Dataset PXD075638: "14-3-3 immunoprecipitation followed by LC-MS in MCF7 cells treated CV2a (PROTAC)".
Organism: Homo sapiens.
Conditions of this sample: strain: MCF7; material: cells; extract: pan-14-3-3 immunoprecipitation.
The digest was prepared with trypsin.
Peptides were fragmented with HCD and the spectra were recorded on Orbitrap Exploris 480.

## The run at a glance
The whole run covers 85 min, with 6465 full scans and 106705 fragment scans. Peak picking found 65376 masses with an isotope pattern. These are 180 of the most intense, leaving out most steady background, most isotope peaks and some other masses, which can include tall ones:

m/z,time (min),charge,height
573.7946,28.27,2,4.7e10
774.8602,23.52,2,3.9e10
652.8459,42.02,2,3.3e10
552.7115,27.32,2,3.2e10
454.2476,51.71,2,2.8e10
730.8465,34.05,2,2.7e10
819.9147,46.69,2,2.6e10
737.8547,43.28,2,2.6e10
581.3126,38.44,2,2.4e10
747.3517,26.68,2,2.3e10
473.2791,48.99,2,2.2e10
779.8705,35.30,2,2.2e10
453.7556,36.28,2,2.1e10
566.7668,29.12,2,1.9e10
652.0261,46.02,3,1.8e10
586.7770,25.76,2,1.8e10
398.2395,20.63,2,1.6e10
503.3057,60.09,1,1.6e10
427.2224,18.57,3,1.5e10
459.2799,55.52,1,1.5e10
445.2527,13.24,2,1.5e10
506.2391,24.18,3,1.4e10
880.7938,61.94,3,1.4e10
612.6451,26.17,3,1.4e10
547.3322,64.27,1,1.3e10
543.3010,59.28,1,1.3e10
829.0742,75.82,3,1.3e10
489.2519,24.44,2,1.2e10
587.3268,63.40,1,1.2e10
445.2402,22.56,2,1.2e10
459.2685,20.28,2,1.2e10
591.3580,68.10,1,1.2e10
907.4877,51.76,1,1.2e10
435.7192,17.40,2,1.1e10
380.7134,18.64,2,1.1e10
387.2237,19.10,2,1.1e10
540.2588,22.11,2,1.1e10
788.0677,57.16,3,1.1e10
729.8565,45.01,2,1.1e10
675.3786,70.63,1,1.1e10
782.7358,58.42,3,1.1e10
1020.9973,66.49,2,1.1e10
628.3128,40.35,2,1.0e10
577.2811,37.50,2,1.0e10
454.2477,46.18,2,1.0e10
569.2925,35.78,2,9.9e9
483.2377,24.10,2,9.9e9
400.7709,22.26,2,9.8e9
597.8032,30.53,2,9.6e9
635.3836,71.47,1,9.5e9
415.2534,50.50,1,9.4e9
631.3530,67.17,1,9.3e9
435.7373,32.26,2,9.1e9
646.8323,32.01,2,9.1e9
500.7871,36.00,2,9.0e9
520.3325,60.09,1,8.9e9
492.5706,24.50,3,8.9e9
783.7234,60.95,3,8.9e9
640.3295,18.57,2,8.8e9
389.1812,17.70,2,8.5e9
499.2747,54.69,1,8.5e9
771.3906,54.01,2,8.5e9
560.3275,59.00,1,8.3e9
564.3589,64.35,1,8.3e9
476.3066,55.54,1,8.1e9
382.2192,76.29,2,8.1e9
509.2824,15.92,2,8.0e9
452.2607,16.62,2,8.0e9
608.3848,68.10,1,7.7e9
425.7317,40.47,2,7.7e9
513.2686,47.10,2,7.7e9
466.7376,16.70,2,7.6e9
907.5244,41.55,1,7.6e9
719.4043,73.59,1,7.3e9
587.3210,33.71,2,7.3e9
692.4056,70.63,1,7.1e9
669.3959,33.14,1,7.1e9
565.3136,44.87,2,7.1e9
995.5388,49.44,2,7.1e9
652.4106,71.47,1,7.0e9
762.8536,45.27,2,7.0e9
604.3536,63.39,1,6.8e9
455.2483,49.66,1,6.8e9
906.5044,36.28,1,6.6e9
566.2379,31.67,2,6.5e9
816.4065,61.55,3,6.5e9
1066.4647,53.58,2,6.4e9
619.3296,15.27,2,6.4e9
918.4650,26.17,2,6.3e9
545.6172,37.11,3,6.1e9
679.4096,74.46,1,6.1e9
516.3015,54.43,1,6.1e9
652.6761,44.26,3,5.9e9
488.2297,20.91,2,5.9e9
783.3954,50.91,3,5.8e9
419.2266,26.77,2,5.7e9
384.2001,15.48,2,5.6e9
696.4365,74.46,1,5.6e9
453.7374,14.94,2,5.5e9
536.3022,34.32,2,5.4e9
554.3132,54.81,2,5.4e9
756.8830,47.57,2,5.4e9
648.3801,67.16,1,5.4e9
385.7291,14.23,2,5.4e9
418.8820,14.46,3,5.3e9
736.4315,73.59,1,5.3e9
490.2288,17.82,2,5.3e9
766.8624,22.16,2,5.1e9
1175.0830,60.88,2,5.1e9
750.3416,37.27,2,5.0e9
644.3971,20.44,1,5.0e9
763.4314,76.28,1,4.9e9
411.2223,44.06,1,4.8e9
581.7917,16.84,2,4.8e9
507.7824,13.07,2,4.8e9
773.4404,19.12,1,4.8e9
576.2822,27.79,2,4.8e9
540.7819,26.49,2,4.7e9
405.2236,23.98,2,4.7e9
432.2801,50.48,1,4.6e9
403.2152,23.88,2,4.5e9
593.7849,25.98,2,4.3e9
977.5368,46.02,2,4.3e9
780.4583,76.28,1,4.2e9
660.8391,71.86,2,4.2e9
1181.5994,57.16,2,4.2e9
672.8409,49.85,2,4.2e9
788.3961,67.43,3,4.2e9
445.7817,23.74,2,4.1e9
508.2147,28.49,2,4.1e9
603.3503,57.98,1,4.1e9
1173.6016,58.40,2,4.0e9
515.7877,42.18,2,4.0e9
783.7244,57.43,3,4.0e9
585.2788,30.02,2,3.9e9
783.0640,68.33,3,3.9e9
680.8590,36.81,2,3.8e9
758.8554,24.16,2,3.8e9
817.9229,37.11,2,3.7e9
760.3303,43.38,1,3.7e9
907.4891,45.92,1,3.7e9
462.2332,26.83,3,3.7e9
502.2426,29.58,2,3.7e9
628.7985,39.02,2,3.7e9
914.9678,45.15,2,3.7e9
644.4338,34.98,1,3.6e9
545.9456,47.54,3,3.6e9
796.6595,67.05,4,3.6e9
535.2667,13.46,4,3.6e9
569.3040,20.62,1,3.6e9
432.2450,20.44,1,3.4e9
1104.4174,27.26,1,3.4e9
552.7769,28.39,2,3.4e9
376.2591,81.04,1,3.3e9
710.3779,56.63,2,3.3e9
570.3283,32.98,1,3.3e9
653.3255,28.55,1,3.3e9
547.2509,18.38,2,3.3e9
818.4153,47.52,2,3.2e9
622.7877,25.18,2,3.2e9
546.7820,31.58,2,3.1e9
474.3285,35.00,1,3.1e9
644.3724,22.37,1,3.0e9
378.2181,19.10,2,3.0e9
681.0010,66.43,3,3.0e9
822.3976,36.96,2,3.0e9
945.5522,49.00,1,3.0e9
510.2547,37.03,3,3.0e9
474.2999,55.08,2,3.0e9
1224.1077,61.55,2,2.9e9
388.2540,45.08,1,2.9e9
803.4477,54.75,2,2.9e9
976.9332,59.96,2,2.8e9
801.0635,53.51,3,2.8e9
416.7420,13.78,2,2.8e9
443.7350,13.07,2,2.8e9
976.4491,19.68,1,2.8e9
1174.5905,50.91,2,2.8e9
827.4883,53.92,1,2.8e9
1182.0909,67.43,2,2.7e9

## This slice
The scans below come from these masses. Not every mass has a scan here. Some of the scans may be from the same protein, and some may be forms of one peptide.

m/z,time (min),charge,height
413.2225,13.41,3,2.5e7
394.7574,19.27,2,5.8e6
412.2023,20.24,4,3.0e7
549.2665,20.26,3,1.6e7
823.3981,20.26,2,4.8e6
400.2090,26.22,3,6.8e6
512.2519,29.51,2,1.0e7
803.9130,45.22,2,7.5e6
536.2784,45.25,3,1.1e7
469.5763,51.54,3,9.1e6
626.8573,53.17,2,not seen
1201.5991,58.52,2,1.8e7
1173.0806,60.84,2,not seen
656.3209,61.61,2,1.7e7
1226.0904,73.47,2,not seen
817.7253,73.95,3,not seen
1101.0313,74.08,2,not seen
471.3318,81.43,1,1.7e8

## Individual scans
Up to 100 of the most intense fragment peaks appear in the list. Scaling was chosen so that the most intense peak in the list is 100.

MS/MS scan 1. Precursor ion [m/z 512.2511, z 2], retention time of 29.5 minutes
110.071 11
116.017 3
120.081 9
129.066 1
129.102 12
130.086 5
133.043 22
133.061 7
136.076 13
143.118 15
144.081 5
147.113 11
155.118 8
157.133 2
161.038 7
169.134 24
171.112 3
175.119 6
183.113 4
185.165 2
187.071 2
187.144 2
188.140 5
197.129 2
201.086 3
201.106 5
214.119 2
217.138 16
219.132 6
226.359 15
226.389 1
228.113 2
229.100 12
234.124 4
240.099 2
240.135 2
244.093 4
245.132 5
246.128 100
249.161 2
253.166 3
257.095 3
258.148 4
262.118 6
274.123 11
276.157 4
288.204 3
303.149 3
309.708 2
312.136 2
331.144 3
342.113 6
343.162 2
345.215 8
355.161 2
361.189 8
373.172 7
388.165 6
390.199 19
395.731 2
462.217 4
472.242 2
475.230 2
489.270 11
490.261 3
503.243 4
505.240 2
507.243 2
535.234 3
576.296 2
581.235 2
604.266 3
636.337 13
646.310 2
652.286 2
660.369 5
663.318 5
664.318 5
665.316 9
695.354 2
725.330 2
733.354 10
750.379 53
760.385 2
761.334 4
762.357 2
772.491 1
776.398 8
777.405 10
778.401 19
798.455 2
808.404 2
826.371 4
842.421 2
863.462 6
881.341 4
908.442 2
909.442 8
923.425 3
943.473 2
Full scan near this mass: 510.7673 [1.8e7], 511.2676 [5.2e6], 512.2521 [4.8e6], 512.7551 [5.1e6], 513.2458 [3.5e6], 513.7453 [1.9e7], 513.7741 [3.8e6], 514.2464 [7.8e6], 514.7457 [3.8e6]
Explained peaks: 147.113 y1 +K | 276.157 y2 +E | 390.199 y3 +N | 489.270 y4 +V | 636.337 y5 +F | 750.379 y6 +N | 863.462 y7 +I | 274.123 b2 +C(+57.02)I | 388.165 b3 +N | 535.234 b4 +F | 129.102 y1-H2O | 130.086 y1-NH3 | 258.148 y2-H2O | 373.172 y3-NH3 | 472.242 y4-NH3 | 733.354 y6-NH3 | 133.043 a1 | 246.128 a2 | 503.243 precursor-H2O 2+ | 214.119 int VN | 234.124 int NF-CO | 244.093 int NE | 262.118 int NF | 343.162 int VNE | 361.189 int NFV | 475.230 int NFVN | 120.081 imm(F)
Putative peptide: C(+57.02)INFVNEK, high

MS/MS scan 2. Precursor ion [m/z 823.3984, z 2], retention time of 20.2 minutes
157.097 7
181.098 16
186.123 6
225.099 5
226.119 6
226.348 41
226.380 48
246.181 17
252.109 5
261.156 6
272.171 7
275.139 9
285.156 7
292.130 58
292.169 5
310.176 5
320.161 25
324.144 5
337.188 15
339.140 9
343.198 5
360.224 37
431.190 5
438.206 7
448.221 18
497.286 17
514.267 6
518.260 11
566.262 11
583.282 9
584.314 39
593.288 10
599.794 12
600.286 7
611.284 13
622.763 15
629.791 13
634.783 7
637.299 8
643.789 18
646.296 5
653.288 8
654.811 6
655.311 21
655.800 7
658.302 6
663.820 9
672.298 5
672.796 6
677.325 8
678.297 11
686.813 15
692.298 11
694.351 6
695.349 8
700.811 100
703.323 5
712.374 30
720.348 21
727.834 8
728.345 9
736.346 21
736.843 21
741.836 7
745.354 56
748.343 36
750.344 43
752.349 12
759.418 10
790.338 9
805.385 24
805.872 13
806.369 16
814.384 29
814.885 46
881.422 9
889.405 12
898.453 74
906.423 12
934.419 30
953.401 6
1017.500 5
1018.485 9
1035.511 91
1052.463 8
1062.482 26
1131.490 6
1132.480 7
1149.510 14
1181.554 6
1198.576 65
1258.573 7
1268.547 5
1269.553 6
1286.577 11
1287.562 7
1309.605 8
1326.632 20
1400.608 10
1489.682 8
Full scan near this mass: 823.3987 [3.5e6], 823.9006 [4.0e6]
Explained peaks: 246.181 y2 +VK | 360.224 y3 +N | 497.286 y4 +H | 584.314 y5 +S | 712.374 y6 +Q | 898.453 y7 +W | 1035.511 y8 +H | 518.260 y8 2+ | 1198.576 y9 +Y | 599.794 y9 2+ | 1326.632 y10 +Q | 663.820 y10 2+ | 745.354 y11 2+ +Y | 157.097 b2 +GV | 320.161 b3 +Y | 448.221 b4 +Q | 611.284 b5 +Y | 748.343 b6 +H | 934.419 b7 +W | 1062.482 b8 +Q | 1149.510 b9 +S | 1286.577 b10 +H | 643.789 b10 2+ | 1400.608 b11 +N | 700.811 b11 2+ | 750.344 b12 2+ +V | 343.198 y3-NH3 | 695.349 y6-NH3 | 881.422 y7-NH3 | 1017.500 y8-H2O | 1018.485 y8-NH3 | 1181.554 y9-NH3 | 1309.605 y10-NH3 | 654.811 y10-H2O 2+ | 655.311 y10-NH3 2+ | 736.346 y11-H2O 2+ | 736.843 y11-NH3 2+ | 431.190 b4-NH3 | 1131.490 b9-H2O | 1132.480 b9-NH3 | 1269.553 b10-NH3 | 634.783 b10-H2O 2+ | 692.298 b11-NH3 2+ | 741.836 b12-NH3 2+ | 292.169 a3 | 720.348 a6 | 906.423 a7 | 1258.573 a10 | 814.384 precursor-H2O 2+ | 814.885 precursor-NH3 2+ | 225.099 int SH | 252.109 int HN | 292.130 int YQ | 324.144 int HW | 339.140 int SHN | 438.206 int SHNV
Putative peptide: GVYQYHWQSHNVK, high

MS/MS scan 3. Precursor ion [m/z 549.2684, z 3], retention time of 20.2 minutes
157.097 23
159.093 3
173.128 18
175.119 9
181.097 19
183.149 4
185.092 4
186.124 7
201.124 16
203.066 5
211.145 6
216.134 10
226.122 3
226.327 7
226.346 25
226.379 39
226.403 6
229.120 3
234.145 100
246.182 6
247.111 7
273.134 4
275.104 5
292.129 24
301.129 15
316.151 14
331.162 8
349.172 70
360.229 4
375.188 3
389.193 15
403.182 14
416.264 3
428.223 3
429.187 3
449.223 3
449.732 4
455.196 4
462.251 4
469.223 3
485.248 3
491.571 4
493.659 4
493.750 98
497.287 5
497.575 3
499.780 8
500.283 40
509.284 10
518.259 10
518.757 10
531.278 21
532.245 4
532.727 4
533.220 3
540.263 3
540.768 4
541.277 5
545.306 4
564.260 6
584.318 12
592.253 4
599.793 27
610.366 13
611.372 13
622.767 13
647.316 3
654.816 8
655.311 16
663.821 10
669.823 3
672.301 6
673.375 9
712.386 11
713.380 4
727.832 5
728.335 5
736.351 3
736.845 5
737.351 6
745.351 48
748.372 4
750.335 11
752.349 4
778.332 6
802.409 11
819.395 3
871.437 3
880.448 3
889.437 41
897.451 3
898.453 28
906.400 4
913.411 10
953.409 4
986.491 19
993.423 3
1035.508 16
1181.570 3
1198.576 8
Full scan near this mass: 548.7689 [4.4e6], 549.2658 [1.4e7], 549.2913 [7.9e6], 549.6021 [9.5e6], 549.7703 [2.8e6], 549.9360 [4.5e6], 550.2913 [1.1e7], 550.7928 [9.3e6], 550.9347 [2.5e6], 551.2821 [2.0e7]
Same neutral mass as scan 2, at another charge and at about the same time. Recurring here: that scan's y6, y7, y8, y8 2+, y9, y9 2+, y10 2+ and y11 2+.
Explained peaks: 246.182 y2 +VK | 360.229 y3 +N | 497.287 y4 +H | 584.318 y5 +S | 712.386 y6 +Q | 898.453 y7 +W | 449.732 y7 2+ | 1035.508 y8 +H | 518.259 y8 2+ | 1198.576 y9 +Y | 599.793 y9 2+ | 663.821 y10 2+ +Q | 745.351 y11 2+ +Y | 157.097 b2 +GV | 750.335 b12 2+ | 880.448 y7-H2O | 1181.570 y9-NH3 | 654.816 y10-H2O 2+ | 655.311 y10-NH3 2+ | 736.351 y11-H2O 2+ | 736.845 y11-NH3 2+ | 429.187 int QYH | 455.196 int YQY | 592.253 int YQYH | 159.093 imm(W) | 518.757 y8 2+ isotope | 737.351 y11-NH3 2+ isotope
Putative peptide: GVYQYHWQSHNVK, high

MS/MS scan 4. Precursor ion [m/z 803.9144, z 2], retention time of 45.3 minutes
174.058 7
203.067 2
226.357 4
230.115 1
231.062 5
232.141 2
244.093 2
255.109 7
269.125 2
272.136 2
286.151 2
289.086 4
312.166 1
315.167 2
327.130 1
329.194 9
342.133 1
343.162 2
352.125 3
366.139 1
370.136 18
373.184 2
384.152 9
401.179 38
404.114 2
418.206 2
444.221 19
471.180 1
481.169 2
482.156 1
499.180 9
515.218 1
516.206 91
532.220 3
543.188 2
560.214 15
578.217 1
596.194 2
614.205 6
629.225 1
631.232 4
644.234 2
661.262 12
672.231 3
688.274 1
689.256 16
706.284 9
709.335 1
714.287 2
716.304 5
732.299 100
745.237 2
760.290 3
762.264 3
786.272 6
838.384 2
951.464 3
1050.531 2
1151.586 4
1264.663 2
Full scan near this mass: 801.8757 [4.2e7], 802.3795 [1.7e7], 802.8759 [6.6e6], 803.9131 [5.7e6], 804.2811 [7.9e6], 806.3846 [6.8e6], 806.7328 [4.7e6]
Explained peaks: 232.141 y2 +GR | 444.221 y4 +PD | 709.335 y6 +QH | 838.384 y7 +E | 951.464 y8 +L | 1050.531 y9 +V | 1151.586 y10 +T | 1264.663 y11 +I | 244.093 b3 +AGD | 343.162 b4 +V | 315.167 a4
Putative peptide: AGDVITVLEQHPDGR, fairly high

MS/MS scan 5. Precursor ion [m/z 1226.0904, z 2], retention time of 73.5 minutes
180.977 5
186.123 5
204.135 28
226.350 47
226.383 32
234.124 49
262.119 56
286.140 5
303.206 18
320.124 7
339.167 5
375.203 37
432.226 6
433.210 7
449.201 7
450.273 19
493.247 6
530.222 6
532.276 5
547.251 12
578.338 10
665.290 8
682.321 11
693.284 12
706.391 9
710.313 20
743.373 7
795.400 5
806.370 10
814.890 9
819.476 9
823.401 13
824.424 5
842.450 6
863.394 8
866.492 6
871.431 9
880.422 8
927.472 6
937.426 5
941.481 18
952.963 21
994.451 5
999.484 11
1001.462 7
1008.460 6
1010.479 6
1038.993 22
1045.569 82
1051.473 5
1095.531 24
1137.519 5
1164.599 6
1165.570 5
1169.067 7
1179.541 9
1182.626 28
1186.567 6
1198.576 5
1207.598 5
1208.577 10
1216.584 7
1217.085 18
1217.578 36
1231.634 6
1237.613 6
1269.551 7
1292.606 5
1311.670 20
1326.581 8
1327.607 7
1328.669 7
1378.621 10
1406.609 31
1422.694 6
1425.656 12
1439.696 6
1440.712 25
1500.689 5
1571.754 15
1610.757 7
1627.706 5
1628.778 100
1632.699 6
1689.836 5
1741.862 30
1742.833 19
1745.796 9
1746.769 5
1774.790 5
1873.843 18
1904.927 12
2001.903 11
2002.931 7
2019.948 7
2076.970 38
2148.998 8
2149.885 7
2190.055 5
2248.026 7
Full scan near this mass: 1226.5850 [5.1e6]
Explained peaks: 204.135 y2 +GK | 303.206 y3 +V | 450.273 y4 +F | 706.391 y6 +QQ | 819.476 y7 +L | 1045.569 y9 +PE | 1182.626 y10 +H | 1311.670 y11 +E | 1440.712 y12 +E | 1571.754 y13 +M | 1628.778 y14 +G | 814.890 y14 2+ | 1741.862 y15 +I | 871.431 y15 2+ | 1904.927 y16 +Y | 952.963 y16 2+ | 2019.948 y17 +D | 1010.479 y17 2+ | 2076.970 y18 +G | 1038.993 y18 2+ | 2190.055 y19 +I | 1095.531 y19 2+ | 1169.067 y20 2+ +F | 262.119 b2 +NF | 375.203 b3 +I | 432.226 b4 +G | 547.251 b5 +D | 710.313 b6 +Y | 823.401 b7 +I | 880.422 b8 +G | 1269.551 b11 +MEE | 1406.609 b12 +H | 1632.699 b14 +PE | 1745.796 b15 +L | 1873.843 b16 +Q | 937.426 b16 2+ | 2001.903 b17 +Q | 1001.462 b17 2+ | 2248.026 b19 +FV | 186.123 y2-H2O | 1422.694 y12-H2O | 1610.757 y14-H2O | 2002.931 y17-NH3 | 530.222 b5-NH3 | 693.284 b6-NH3 | 806.370 b7-NH3 | 863.394 b8-NH3 | 234.124 a2 | 682.321 a6 | 795.400 a7 | 1378.621 a12 | 1217.085 precursor-H2O 2+ | 1217.578 precursor-NH3 2+ | 286.140 int IGD | 433.210 int FIGD | 449.201 int IGDY | 743.373 int PELQQF
Putative peptide: NFIGDYIGMEEHPELQQFVGK, high

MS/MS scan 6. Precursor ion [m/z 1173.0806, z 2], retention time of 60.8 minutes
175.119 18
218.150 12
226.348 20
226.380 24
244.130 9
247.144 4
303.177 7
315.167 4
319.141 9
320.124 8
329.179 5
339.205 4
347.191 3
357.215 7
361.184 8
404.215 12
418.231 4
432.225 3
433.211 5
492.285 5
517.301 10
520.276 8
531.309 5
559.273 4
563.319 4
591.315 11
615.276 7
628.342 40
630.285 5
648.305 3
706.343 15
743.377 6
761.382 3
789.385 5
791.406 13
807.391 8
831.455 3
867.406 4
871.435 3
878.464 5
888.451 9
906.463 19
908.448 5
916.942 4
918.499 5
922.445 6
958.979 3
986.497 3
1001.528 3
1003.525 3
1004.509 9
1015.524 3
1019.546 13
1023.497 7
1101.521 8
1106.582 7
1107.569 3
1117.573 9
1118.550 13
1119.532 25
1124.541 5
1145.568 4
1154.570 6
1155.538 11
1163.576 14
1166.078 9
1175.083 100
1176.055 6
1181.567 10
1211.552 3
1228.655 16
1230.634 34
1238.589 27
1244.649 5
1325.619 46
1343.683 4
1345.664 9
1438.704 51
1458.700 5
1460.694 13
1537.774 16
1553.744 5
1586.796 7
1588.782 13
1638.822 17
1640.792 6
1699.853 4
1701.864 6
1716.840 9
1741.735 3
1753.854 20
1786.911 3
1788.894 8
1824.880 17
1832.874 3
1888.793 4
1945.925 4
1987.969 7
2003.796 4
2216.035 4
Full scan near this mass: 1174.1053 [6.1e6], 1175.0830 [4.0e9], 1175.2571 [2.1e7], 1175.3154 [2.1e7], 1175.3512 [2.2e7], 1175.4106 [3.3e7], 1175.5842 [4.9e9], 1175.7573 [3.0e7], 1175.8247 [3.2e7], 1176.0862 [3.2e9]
Explained peaks: 175.119 y1 +R | 361.184 y3 +AD | 628.342 y6 +PGI | 791.406 y7 +Y | 1640.792 y16 | 244.130 b2 +KD | 357.215 b3 +L | 520.276 b4 +Y | 591.315 b5 +A | 339.205 b3-H2O | 789.385 b7-NH3 | 888.451 b8-NH3 | 1001.528 b9-NH3 | 492.285 a4 | 563.319 a5
Putative peptide: KDLYANTVLSGGSTM(+15.99)YPGIADR, fairly high
Likely co-fragmented peptide: NGFIQSLKDDPSQSANLLAEAK (2+, m/z 1173.60): 218.150 y2 | 319.141 b3 | 347.191 y3 | 418.231 y4 | 432.225 b4 | 1003.525 b9 | 1118.550 b10 | 1228.655 y12 | 1343.683 y13 | 1586.796 y15 | 1786.911 y17

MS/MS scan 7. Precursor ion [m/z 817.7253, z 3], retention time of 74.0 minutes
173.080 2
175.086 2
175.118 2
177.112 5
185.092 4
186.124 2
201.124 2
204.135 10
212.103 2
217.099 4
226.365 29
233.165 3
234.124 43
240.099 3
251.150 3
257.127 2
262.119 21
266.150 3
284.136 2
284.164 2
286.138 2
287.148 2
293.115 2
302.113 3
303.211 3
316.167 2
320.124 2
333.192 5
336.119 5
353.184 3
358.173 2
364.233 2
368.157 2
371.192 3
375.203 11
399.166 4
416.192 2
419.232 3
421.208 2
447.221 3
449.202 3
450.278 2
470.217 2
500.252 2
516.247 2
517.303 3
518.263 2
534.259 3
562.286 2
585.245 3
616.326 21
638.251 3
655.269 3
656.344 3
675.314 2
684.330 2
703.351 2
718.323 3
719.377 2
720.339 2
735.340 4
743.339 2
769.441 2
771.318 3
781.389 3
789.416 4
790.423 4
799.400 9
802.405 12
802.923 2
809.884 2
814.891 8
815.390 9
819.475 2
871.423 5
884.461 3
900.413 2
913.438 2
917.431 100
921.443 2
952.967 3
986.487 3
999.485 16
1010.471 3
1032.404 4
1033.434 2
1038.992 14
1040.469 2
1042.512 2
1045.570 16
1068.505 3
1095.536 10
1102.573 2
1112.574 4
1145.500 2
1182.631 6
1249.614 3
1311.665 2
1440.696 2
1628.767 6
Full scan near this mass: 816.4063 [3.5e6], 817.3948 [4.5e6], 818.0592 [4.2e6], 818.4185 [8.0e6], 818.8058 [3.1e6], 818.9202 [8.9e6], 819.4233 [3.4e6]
The same neutral mass as scan 5, at another charge and at about the same time. The peaks in common include that scan's y10, y11, y14, y14 2+, y16 2+, y17 2+, y18 2+ and y19 2+.
Explained peaks: 204.135 y2 +GK | 450.278 y4 +FV | 819.475 y7 +LQQ | 1045.570 y9 +PE | 1182.631 y10 +H | 1311.665 y11 +E | 656.344 y11 2+ | 1628.767 y14 +GME | 814.891 y14 2+ | 952.967 y16 2+ +YI | 1010.471 y17 2+ +D | 1038.992 y18 2+ +G | 1095.536 y19 2+ +I | 262.119 b2 +NF | 375.203 b3 +I | 186.124 y2-H2O | 358.173 b3-NH3 | 234.124 a2 | 286.138 int IGD | 336.119 int GDY | 353.184 int ELQ-H2O | 371.192 int ELQ | 449.202 int IGDY | 815.390 y14 2+ isotope
Putative peptide: NFIGDYIGMEEHPELQQFVGK, high

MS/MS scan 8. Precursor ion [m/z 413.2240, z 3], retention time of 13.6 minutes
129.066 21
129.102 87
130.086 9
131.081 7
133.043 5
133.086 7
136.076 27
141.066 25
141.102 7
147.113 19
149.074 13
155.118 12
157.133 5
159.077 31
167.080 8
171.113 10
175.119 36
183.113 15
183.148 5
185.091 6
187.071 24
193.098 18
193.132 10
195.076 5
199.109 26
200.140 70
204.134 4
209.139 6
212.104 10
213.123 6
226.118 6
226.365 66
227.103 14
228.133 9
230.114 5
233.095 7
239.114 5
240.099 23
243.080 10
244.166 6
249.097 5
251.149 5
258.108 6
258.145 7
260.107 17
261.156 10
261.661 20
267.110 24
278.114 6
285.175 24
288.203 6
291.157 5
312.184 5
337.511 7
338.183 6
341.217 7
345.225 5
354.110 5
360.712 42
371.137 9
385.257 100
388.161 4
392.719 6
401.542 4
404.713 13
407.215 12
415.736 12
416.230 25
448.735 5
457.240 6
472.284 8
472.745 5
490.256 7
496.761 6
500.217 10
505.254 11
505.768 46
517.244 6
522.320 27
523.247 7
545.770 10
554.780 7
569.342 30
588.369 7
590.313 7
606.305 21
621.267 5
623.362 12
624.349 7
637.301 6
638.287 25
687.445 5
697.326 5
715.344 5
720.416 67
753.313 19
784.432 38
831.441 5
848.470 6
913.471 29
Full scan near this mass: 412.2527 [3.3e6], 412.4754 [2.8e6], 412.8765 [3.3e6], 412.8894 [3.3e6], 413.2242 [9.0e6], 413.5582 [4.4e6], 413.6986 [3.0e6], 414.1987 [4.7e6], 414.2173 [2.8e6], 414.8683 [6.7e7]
Explained peaks: 147.113 y1 +K | 244.166 y2 +P | 341.217 y3 +P | 171.113 y3 2+ | 784.432 y7 | 392.719 y7 2+ | 913.471 y8 +E | 457.240 y8 2+ | 505.768 y9 2+ +P | 337.511 y9 3+ | 228.133 b2 +NL | 129.102 y1-H2O | 130.086 y1-NH3 | 496.761 y9-H2O 2+ | 200.140 a2 | 407.215 precursor-H2O 3+
Putative peptide: NLPEGTERPPK, fairly high

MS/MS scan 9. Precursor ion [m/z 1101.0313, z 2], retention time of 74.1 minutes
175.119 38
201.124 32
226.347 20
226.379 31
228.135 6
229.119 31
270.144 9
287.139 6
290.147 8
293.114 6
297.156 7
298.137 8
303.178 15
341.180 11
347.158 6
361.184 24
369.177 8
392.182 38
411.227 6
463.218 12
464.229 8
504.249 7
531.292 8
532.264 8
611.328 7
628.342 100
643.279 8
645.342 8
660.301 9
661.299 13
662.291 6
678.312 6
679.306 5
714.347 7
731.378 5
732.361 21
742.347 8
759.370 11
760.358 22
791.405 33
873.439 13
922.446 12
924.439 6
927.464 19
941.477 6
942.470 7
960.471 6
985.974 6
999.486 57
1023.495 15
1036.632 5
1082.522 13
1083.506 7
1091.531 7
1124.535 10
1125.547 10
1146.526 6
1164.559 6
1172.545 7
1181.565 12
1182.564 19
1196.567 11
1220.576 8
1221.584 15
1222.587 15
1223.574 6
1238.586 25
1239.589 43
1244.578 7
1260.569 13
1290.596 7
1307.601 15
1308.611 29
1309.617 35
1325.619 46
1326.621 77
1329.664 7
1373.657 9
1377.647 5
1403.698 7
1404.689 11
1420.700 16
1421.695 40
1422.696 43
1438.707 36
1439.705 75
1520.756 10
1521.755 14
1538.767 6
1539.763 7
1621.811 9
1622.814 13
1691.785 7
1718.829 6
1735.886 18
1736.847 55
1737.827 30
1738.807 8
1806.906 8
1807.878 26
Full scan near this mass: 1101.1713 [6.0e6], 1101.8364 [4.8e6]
Compared with scan 6, this peptide measures about 144.10 Da lighter. Recurring here: that scan's y1, y3, y6 and y7.
Explained peaks: 175.119 y1 +R | 290.147 y2 +D | 361.184 y3 +A | 531.292 y5 +GI | 628.342 y6 +P | 791.405 y7 +Y | 922.446 y8 +M | 1023.495 y9 +T | 229.119 b2 +DL | 392.182 b3 +Y | 463.218 b4 +A | 678.312 b6 +NT | 1091.531 b11 | 660.301 b6-H2O | 759.370 b7-H2O | 760.358 b7-NH3 | 873.439 b8-NH3 | 960.471 b9-NH3 | 201.124 a2
Putative peptide: DLYANTVLSGGSTMYPGIADR, high

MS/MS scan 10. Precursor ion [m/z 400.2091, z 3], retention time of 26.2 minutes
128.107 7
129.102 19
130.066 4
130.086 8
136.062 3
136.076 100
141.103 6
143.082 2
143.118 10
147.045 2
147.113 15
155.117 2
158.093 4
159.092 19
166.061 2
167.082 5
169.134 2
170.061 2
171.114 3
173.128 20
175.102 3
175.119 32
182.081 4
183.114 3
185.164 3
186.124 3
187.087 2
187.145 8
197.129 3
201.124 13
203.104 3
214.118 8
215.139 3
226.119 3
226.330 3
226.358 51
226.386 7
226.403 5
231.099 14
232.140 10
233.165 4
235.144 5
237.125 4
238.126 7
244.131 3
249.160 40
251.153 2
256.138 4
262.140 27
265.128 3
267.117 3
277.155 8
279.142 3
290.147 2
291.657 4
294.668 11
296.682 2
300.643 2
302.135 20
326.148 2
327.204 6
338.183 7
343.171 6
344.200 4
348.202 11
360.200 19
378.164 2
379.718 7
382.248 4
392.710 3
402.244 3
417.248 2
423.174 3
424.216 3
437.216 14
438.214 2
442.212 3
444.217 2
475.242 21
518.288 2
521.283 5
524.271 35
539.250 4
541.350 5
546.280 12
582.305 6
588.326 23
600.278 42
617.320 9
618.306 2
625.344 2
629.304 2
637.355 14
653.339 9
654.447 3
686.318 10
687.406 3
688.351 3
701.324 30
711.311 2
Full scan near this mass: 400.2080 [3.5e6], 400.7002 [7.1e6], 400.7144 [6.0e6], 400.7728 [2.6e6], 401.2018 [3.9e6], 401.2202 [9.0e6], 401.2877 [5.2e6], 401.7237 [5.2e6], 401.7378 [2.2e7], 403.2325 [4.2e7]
Explained peaks: 175.119 y1 +R | 232.140 y2 +G | 360.200 y3 +Q | 546.280 y4 +W | 617.320 y5 +A | 688.351 y6 +A | 348.202 b3 +PLH | 256.138 b4 2+ +Y | 582.305 b5 +A | 291.657 b5 2+ | 653.339 b6 +A | 158.093 y1-NH3 | 343.171 y3-NH3 | 265.128 y4-NH3 2+ | 600.278 y5-NH3 | 300.643 y5-NH3 2+ | 475.242 b8-H2O 2+ | 625.344 a6 | 136.076 imm(Y) | 159.092 imm(W)
Putative peptide: PLHYAAWQGR, high

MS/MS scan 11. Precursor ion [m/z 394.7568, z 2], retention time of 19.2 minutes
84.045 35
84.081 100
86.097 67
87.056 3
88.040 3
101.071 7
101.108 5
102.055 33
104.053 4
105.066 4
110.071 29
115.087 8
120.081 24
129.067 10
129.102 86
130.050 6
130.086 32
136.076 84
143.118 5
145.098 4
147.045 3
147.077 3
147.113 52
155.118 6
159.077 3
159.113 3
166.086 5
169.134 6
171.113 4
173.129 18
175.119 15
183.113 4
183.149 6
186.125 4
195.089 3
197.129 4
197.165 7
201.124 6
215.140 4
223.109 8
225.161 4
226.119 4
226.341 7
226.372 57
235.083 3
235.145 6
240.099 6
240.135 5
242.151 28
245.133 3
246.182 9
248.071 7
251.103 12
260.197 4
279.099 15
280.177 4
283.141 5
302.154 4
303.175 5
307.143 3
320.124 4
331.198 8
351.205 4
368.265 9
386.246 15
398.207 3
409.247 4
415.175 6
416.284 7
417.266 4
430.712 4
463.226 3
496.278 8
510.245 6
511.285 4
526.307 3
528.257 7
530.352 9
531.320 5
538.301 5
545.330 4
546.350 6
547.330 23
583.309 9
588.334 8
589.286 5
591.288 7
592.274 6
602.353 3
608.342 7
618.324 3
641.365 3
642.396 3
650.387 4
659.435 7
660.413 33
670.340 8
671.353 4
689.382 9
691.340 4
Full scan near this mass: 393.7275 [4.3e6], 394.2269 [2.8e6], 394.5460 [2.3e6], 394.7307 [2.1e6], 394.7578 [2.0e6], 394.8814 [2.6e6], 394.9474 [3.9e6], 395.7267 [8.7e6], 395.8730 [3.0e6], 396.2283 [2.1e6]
Explained peaks: 147.113 y1 +K | 246.182 y2 +V | 416.284 y4 +LG | 547.330 y5 +M | 660.413 y6 +L | 642.396 b6 | 129.102 y1-H2O | 130.086 y1-NH3 | 225.161 b2-NH3 | 235.145 b4-NH3 2+ | 526.307 b5-NH3 | 101.108 a1 | 386.246 precursor-NH3 2+ | 302.154 int MLG | 84.081 imm(K-NH3) | 86.097 imm(L/I) | 104.053 imm(M)
Putative peptide: KLMLGVK, high

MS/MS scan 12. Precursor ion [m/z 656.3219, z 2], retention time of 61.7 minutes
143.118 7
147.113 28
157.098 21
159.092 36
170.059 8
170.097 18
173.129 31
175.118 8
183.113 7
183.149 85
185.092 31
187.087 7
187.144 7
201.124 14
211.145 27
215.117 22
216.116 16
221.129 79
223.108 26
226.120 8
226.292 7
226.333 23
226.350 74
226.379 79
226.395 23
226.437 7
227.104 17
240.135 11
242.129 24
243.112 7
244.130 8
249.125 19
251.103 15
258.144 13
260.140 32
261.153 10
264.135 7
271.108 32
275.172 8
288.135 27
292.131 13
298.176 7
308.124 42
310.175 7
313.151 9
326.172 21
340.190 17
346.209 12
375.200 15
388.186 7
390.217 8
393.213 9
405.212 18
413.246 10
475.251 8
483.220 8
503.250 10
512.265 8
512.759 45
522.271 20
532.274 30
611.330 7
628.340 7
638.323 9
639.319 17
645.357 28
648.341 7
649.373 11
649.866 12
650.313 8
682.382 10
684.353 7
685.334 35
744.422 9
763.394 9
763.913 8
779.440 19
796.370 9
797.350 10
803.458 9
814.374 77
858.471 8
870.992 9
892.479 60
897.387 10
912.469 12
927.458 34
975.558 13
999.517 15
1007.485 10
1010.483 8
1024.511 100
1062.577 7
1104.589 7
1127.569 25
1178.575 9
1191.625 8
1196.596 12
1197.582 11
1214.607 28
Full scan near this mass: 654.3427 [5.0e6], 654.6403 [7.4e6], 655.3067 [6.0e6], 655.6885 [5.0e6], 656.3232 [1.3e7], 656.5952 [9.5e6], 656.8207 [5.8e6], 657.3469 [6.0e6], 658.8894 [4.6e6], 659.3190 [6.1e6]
Explained peaks: 147.113 y1 +K | 261.153 y2 +N | 375.200 y3 +N | 522.271 y4 +F | 685.334 y5 +Y | 814.374 y6 +E | 927.458 y7 +I | 1024.511 y8 +P | 512.759 y8 2+ | 288.135 b2 +WT | 244.130 y2-NH3 | 796.370 y6-H2O | 797.350 y6-NH3 | 1007.485 y8-NH3 | 260.140 a2 | 340.190 int PIE | 503.250 int PIEY | 159.092 imm(W)
Putative peptide: WTPIEYFNNK, high

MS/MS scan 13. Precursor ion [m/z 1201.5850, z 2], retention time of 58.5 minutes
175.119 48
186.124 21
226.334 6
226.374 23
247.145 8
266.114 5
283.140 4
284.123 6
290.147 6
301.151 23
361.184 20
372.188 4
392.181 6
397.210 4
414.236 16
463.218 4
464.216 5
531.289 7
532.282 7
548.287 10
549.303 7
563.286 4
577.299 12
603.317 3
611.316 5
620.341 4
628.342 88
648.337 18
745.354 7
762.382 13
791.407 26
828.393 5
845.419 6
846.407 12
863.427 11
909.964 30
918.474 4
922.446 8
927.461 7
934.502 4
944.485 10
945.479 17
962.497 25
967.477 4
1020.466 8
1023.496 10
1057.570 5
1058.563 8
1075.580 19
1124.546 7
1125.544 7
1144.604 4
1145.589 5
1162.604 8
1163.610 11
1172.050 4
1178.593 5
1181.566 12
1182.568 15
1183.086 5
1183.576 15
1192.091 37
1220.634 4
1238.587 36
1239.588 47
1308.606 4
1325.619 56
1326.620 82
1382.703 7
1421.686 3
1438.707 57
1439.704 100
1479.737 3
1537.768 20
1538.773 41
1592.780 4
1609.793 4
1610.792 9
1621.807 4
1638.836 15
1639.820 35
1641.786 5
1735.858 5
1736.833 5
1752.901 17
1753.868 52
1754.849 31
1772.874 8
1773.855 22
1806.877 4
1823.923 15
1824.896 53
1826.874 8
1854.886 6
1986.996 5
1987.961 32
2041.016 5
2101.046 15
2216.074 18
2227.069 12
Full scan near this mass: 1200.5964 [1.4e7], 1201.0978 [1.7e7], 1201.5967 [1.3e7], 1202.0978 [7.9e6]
Relative to scan 6, the neutral mass is about 57.01 Da heavier. Shared peaks include scan 6's y1, y3, y6 and y7. Moved by the same mass: scan 6's b4 to 577.299, b5 to 648.337.
Explained peaks: 175.119 y1 +R | 290.147 y2 +D | 361.184 y3 +A | 531.289 y5 +GI | 628.342 y6 +P | 791.407 y7 +Y | 1754.849 y17 | 301.151 b2 +K(+57.02)D | 414.236 b3 +L | 577.299 b4 +Y | 648.337 b5 +A | 762.382 b6 +N | 863.427 b7 +T | 962.497 b8 +V | 1075.580 b9 +L | 1162.604 b10 +S | 611.316 y6-NH3 | 1736.833 y17-H2O | 283.140 b2-H2O | 284.123 b2-NH3 | 397.210 b3-NH3 | 745.354 b6-NH3 | 845.419 b7-H2O | 846.407 b7-NH3 | 944.485 b8-H2O | 1057.570 b9-H2O | 1058.563 b9-NH3 | 1144.604 b10-H2O | 1145.589 b10-NH3 | 549.303 a4 | 620.341 a5 | 934.502 a8 | 392.181 int DLY | 463.218 int DLYA | 1163.610 b10 isotope
Putative peptide: K(+57.02)DLYANTVLSGGSTM(+15.99)YPGIADR, medium / (+57.02)-KDLYANTVLSGGSTM(+15.99)YPGIADR, very low

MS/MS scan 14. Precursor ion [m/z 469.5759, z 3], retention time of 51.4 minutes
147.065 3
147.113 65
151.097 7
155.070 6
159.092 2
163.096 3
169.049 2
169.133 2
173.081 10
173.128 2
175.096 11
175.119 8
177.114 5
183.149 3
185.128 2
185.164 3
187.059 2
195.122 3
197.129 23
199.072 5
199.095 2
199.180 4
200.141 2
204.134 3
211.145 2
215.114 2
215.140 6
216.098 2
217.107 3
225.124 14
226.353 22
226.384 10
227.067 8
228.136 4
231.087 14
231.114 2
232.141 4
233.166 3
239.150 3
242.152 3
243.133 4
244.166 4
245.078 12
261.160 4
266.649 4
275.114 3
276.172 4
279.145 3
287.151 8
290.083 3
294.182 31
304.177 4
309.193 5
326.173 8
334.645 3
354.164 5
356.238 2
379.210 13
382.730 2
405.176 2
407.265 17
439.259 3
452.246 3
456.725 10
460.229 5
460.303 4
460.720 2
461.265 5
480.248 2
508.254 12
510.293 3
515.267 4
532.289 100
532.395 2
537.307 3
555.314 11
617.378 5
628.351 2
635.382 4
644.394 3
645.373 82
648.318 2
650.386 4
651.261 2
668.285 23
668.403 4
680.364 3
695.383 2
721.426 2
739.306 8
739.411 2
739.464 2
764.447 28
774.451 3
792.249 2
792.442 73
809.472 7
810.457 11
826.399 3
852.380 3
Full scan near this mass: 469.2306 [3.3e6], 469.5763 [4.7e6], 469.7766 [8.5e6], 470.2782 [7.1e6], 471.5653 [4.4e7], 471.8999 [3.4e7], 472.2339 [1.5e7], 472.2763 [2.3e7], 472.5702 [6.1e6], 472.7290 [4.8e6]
Explained peaks: 175.119 y1 +R | 232.141 y2 +G | 379.210 y3 +F | 508.254 y4 +E | 668.285 y5 +C(+57.02) | 334.645 y5 2+ | 555.314 b5 | 668.403 b6 +L | 215.114 y2-NH3 | 651.261 y5-NH3 | 309.193 b3-H2O | 537.307 b5-H2O | 650.386 b6-H2O | 721.426 b7-H2O
Putative peptide: KTPLDLAC(+57.02)EFGR, fairly high

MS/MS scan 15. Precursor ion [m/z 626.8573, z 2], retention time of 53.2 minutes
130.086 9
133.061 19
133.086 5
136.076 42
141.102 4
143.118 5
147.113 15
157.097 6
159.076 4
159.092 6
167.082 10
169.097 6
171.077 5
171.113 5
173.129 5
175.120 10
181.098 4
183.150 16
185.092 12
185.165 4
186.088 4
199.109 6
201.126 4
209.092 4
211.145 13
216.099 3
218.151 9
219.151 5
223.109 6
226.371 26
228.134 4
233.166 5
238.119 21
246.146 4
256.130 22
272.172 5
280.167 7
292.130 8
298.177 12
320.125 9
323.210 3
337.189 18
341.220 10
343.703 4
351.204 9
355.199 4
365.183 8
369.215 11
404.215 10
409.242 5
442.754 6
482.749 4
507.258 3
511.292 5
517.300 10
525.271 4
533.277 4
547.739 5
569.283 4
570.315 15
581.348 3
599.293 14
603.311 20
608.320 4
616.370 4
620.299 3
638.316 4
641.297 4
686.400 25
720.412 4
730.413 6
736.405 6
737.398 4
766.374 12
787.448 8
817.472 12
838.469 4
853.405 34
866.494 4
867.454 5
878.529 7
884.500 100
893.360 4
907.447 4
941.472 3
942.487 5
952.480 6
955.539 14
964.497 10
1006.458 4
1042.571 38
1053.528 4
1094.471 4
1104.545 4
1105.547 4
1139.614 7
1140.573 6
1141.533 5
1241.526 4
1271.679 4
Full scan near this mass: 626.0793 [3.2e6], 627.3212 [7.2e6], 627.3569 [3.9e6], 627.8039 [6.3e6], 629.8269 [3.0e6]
Explained peaks: 223.109 y2 +GF | 686.400 y6 | 343.703 y6 2+ | 787.448 y7 +T | 884.500 y8 +P | 442.754 y8 2+ | 955.539 y9 +A | 1042.571 y10 +S | 1139.614 y11 +P | 570.315 y11 2+ | 211.145 b2 +LP | 298.177 b3 +S | 369.215 b4 +A | 866.494 y8-H2O | 280.167 b3-H2O | 351.204 b4-H2O | 183.150 a2 | 341.220 a4 | 238.119 int PSA-H2O | 256.130 int PSA
Putative peptide: LPSAPTPLRPGF, high

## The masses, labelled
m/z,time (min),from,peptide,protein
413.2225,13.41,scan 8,NLPEGTERPPK,CASKIN2
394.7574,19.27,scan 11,KLMLGVK,CASKIN2
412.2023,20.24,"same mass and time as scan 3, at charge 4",GVYQYHWQSHNVK,MYO1E
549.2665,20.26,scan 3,GVYQYHWQSHNVK,MYO1E
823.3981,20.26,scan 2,GVYQYHWQSHNVK,MYO1E
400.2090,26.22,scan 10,PLHYAAWQGR,CASKIN2 (or a close relative)
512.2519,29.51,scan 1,C(+57.02)INFVNEK,MYO1E (or a close relative)
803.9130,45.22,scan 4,AGDVITVLEQHPDGR,CASKIN2
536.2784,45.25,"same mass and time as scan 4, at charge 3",AGDVITVLEQHPDGR,CASKIN2
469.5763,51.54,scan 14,KTPLDLAC(+57.02)EFGR,CASKIN2 (or a close relative)
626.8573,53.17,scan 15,LPSAPTPLRPGF,CASKIN2
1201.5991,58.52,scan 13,K(+57.02)DLYANTVLSGGSTM(+15.99)YPGIADR (site uncertain),ACTBL2
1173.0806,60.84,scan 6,KDLYANTVLSGGSTM(+15.99)YPGIADR,ACTBL2
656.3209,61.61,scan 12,WTPIEYFNNK,MYO1E
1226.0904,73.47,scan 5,NFIGDYIGMEEHPELQQFVGK,MYO1E
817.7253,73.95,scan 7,NFIGDYIGMEEHPELQQFVGK,MYO1E
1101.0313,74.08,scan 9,DLYANTVLSGGSTMYPGIADR,ACTBL2
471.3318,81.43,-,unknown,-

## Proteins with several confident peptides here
- Scans 1, 2, 3, 5, 7 and 12: 4 peptides of Unconventional myosin-Ie (MYO1E, Q12965). These scans cover residues 5-17, 404-411, 435-444 and 740-760 of its 1108 residues. 1 of the peptides could also come from a close relative.
- Scans 4, 8, 10, 11, 14 and 15: 6 peptides of Caskin-2 (CASKIN2, Q8WXE0). These scans cover residues 85-94, 149-160, 305-319, 356-367, 611-617 and 731-741 of its 1202 residues. 2 of the peptides could also come from a close relative.
- Scans 6, 9 and 13: 2 peptides of Beta-actin-like protein 2 (ACTBL2, Q562R1). These scans cover residues 292-313 of its 376 residues.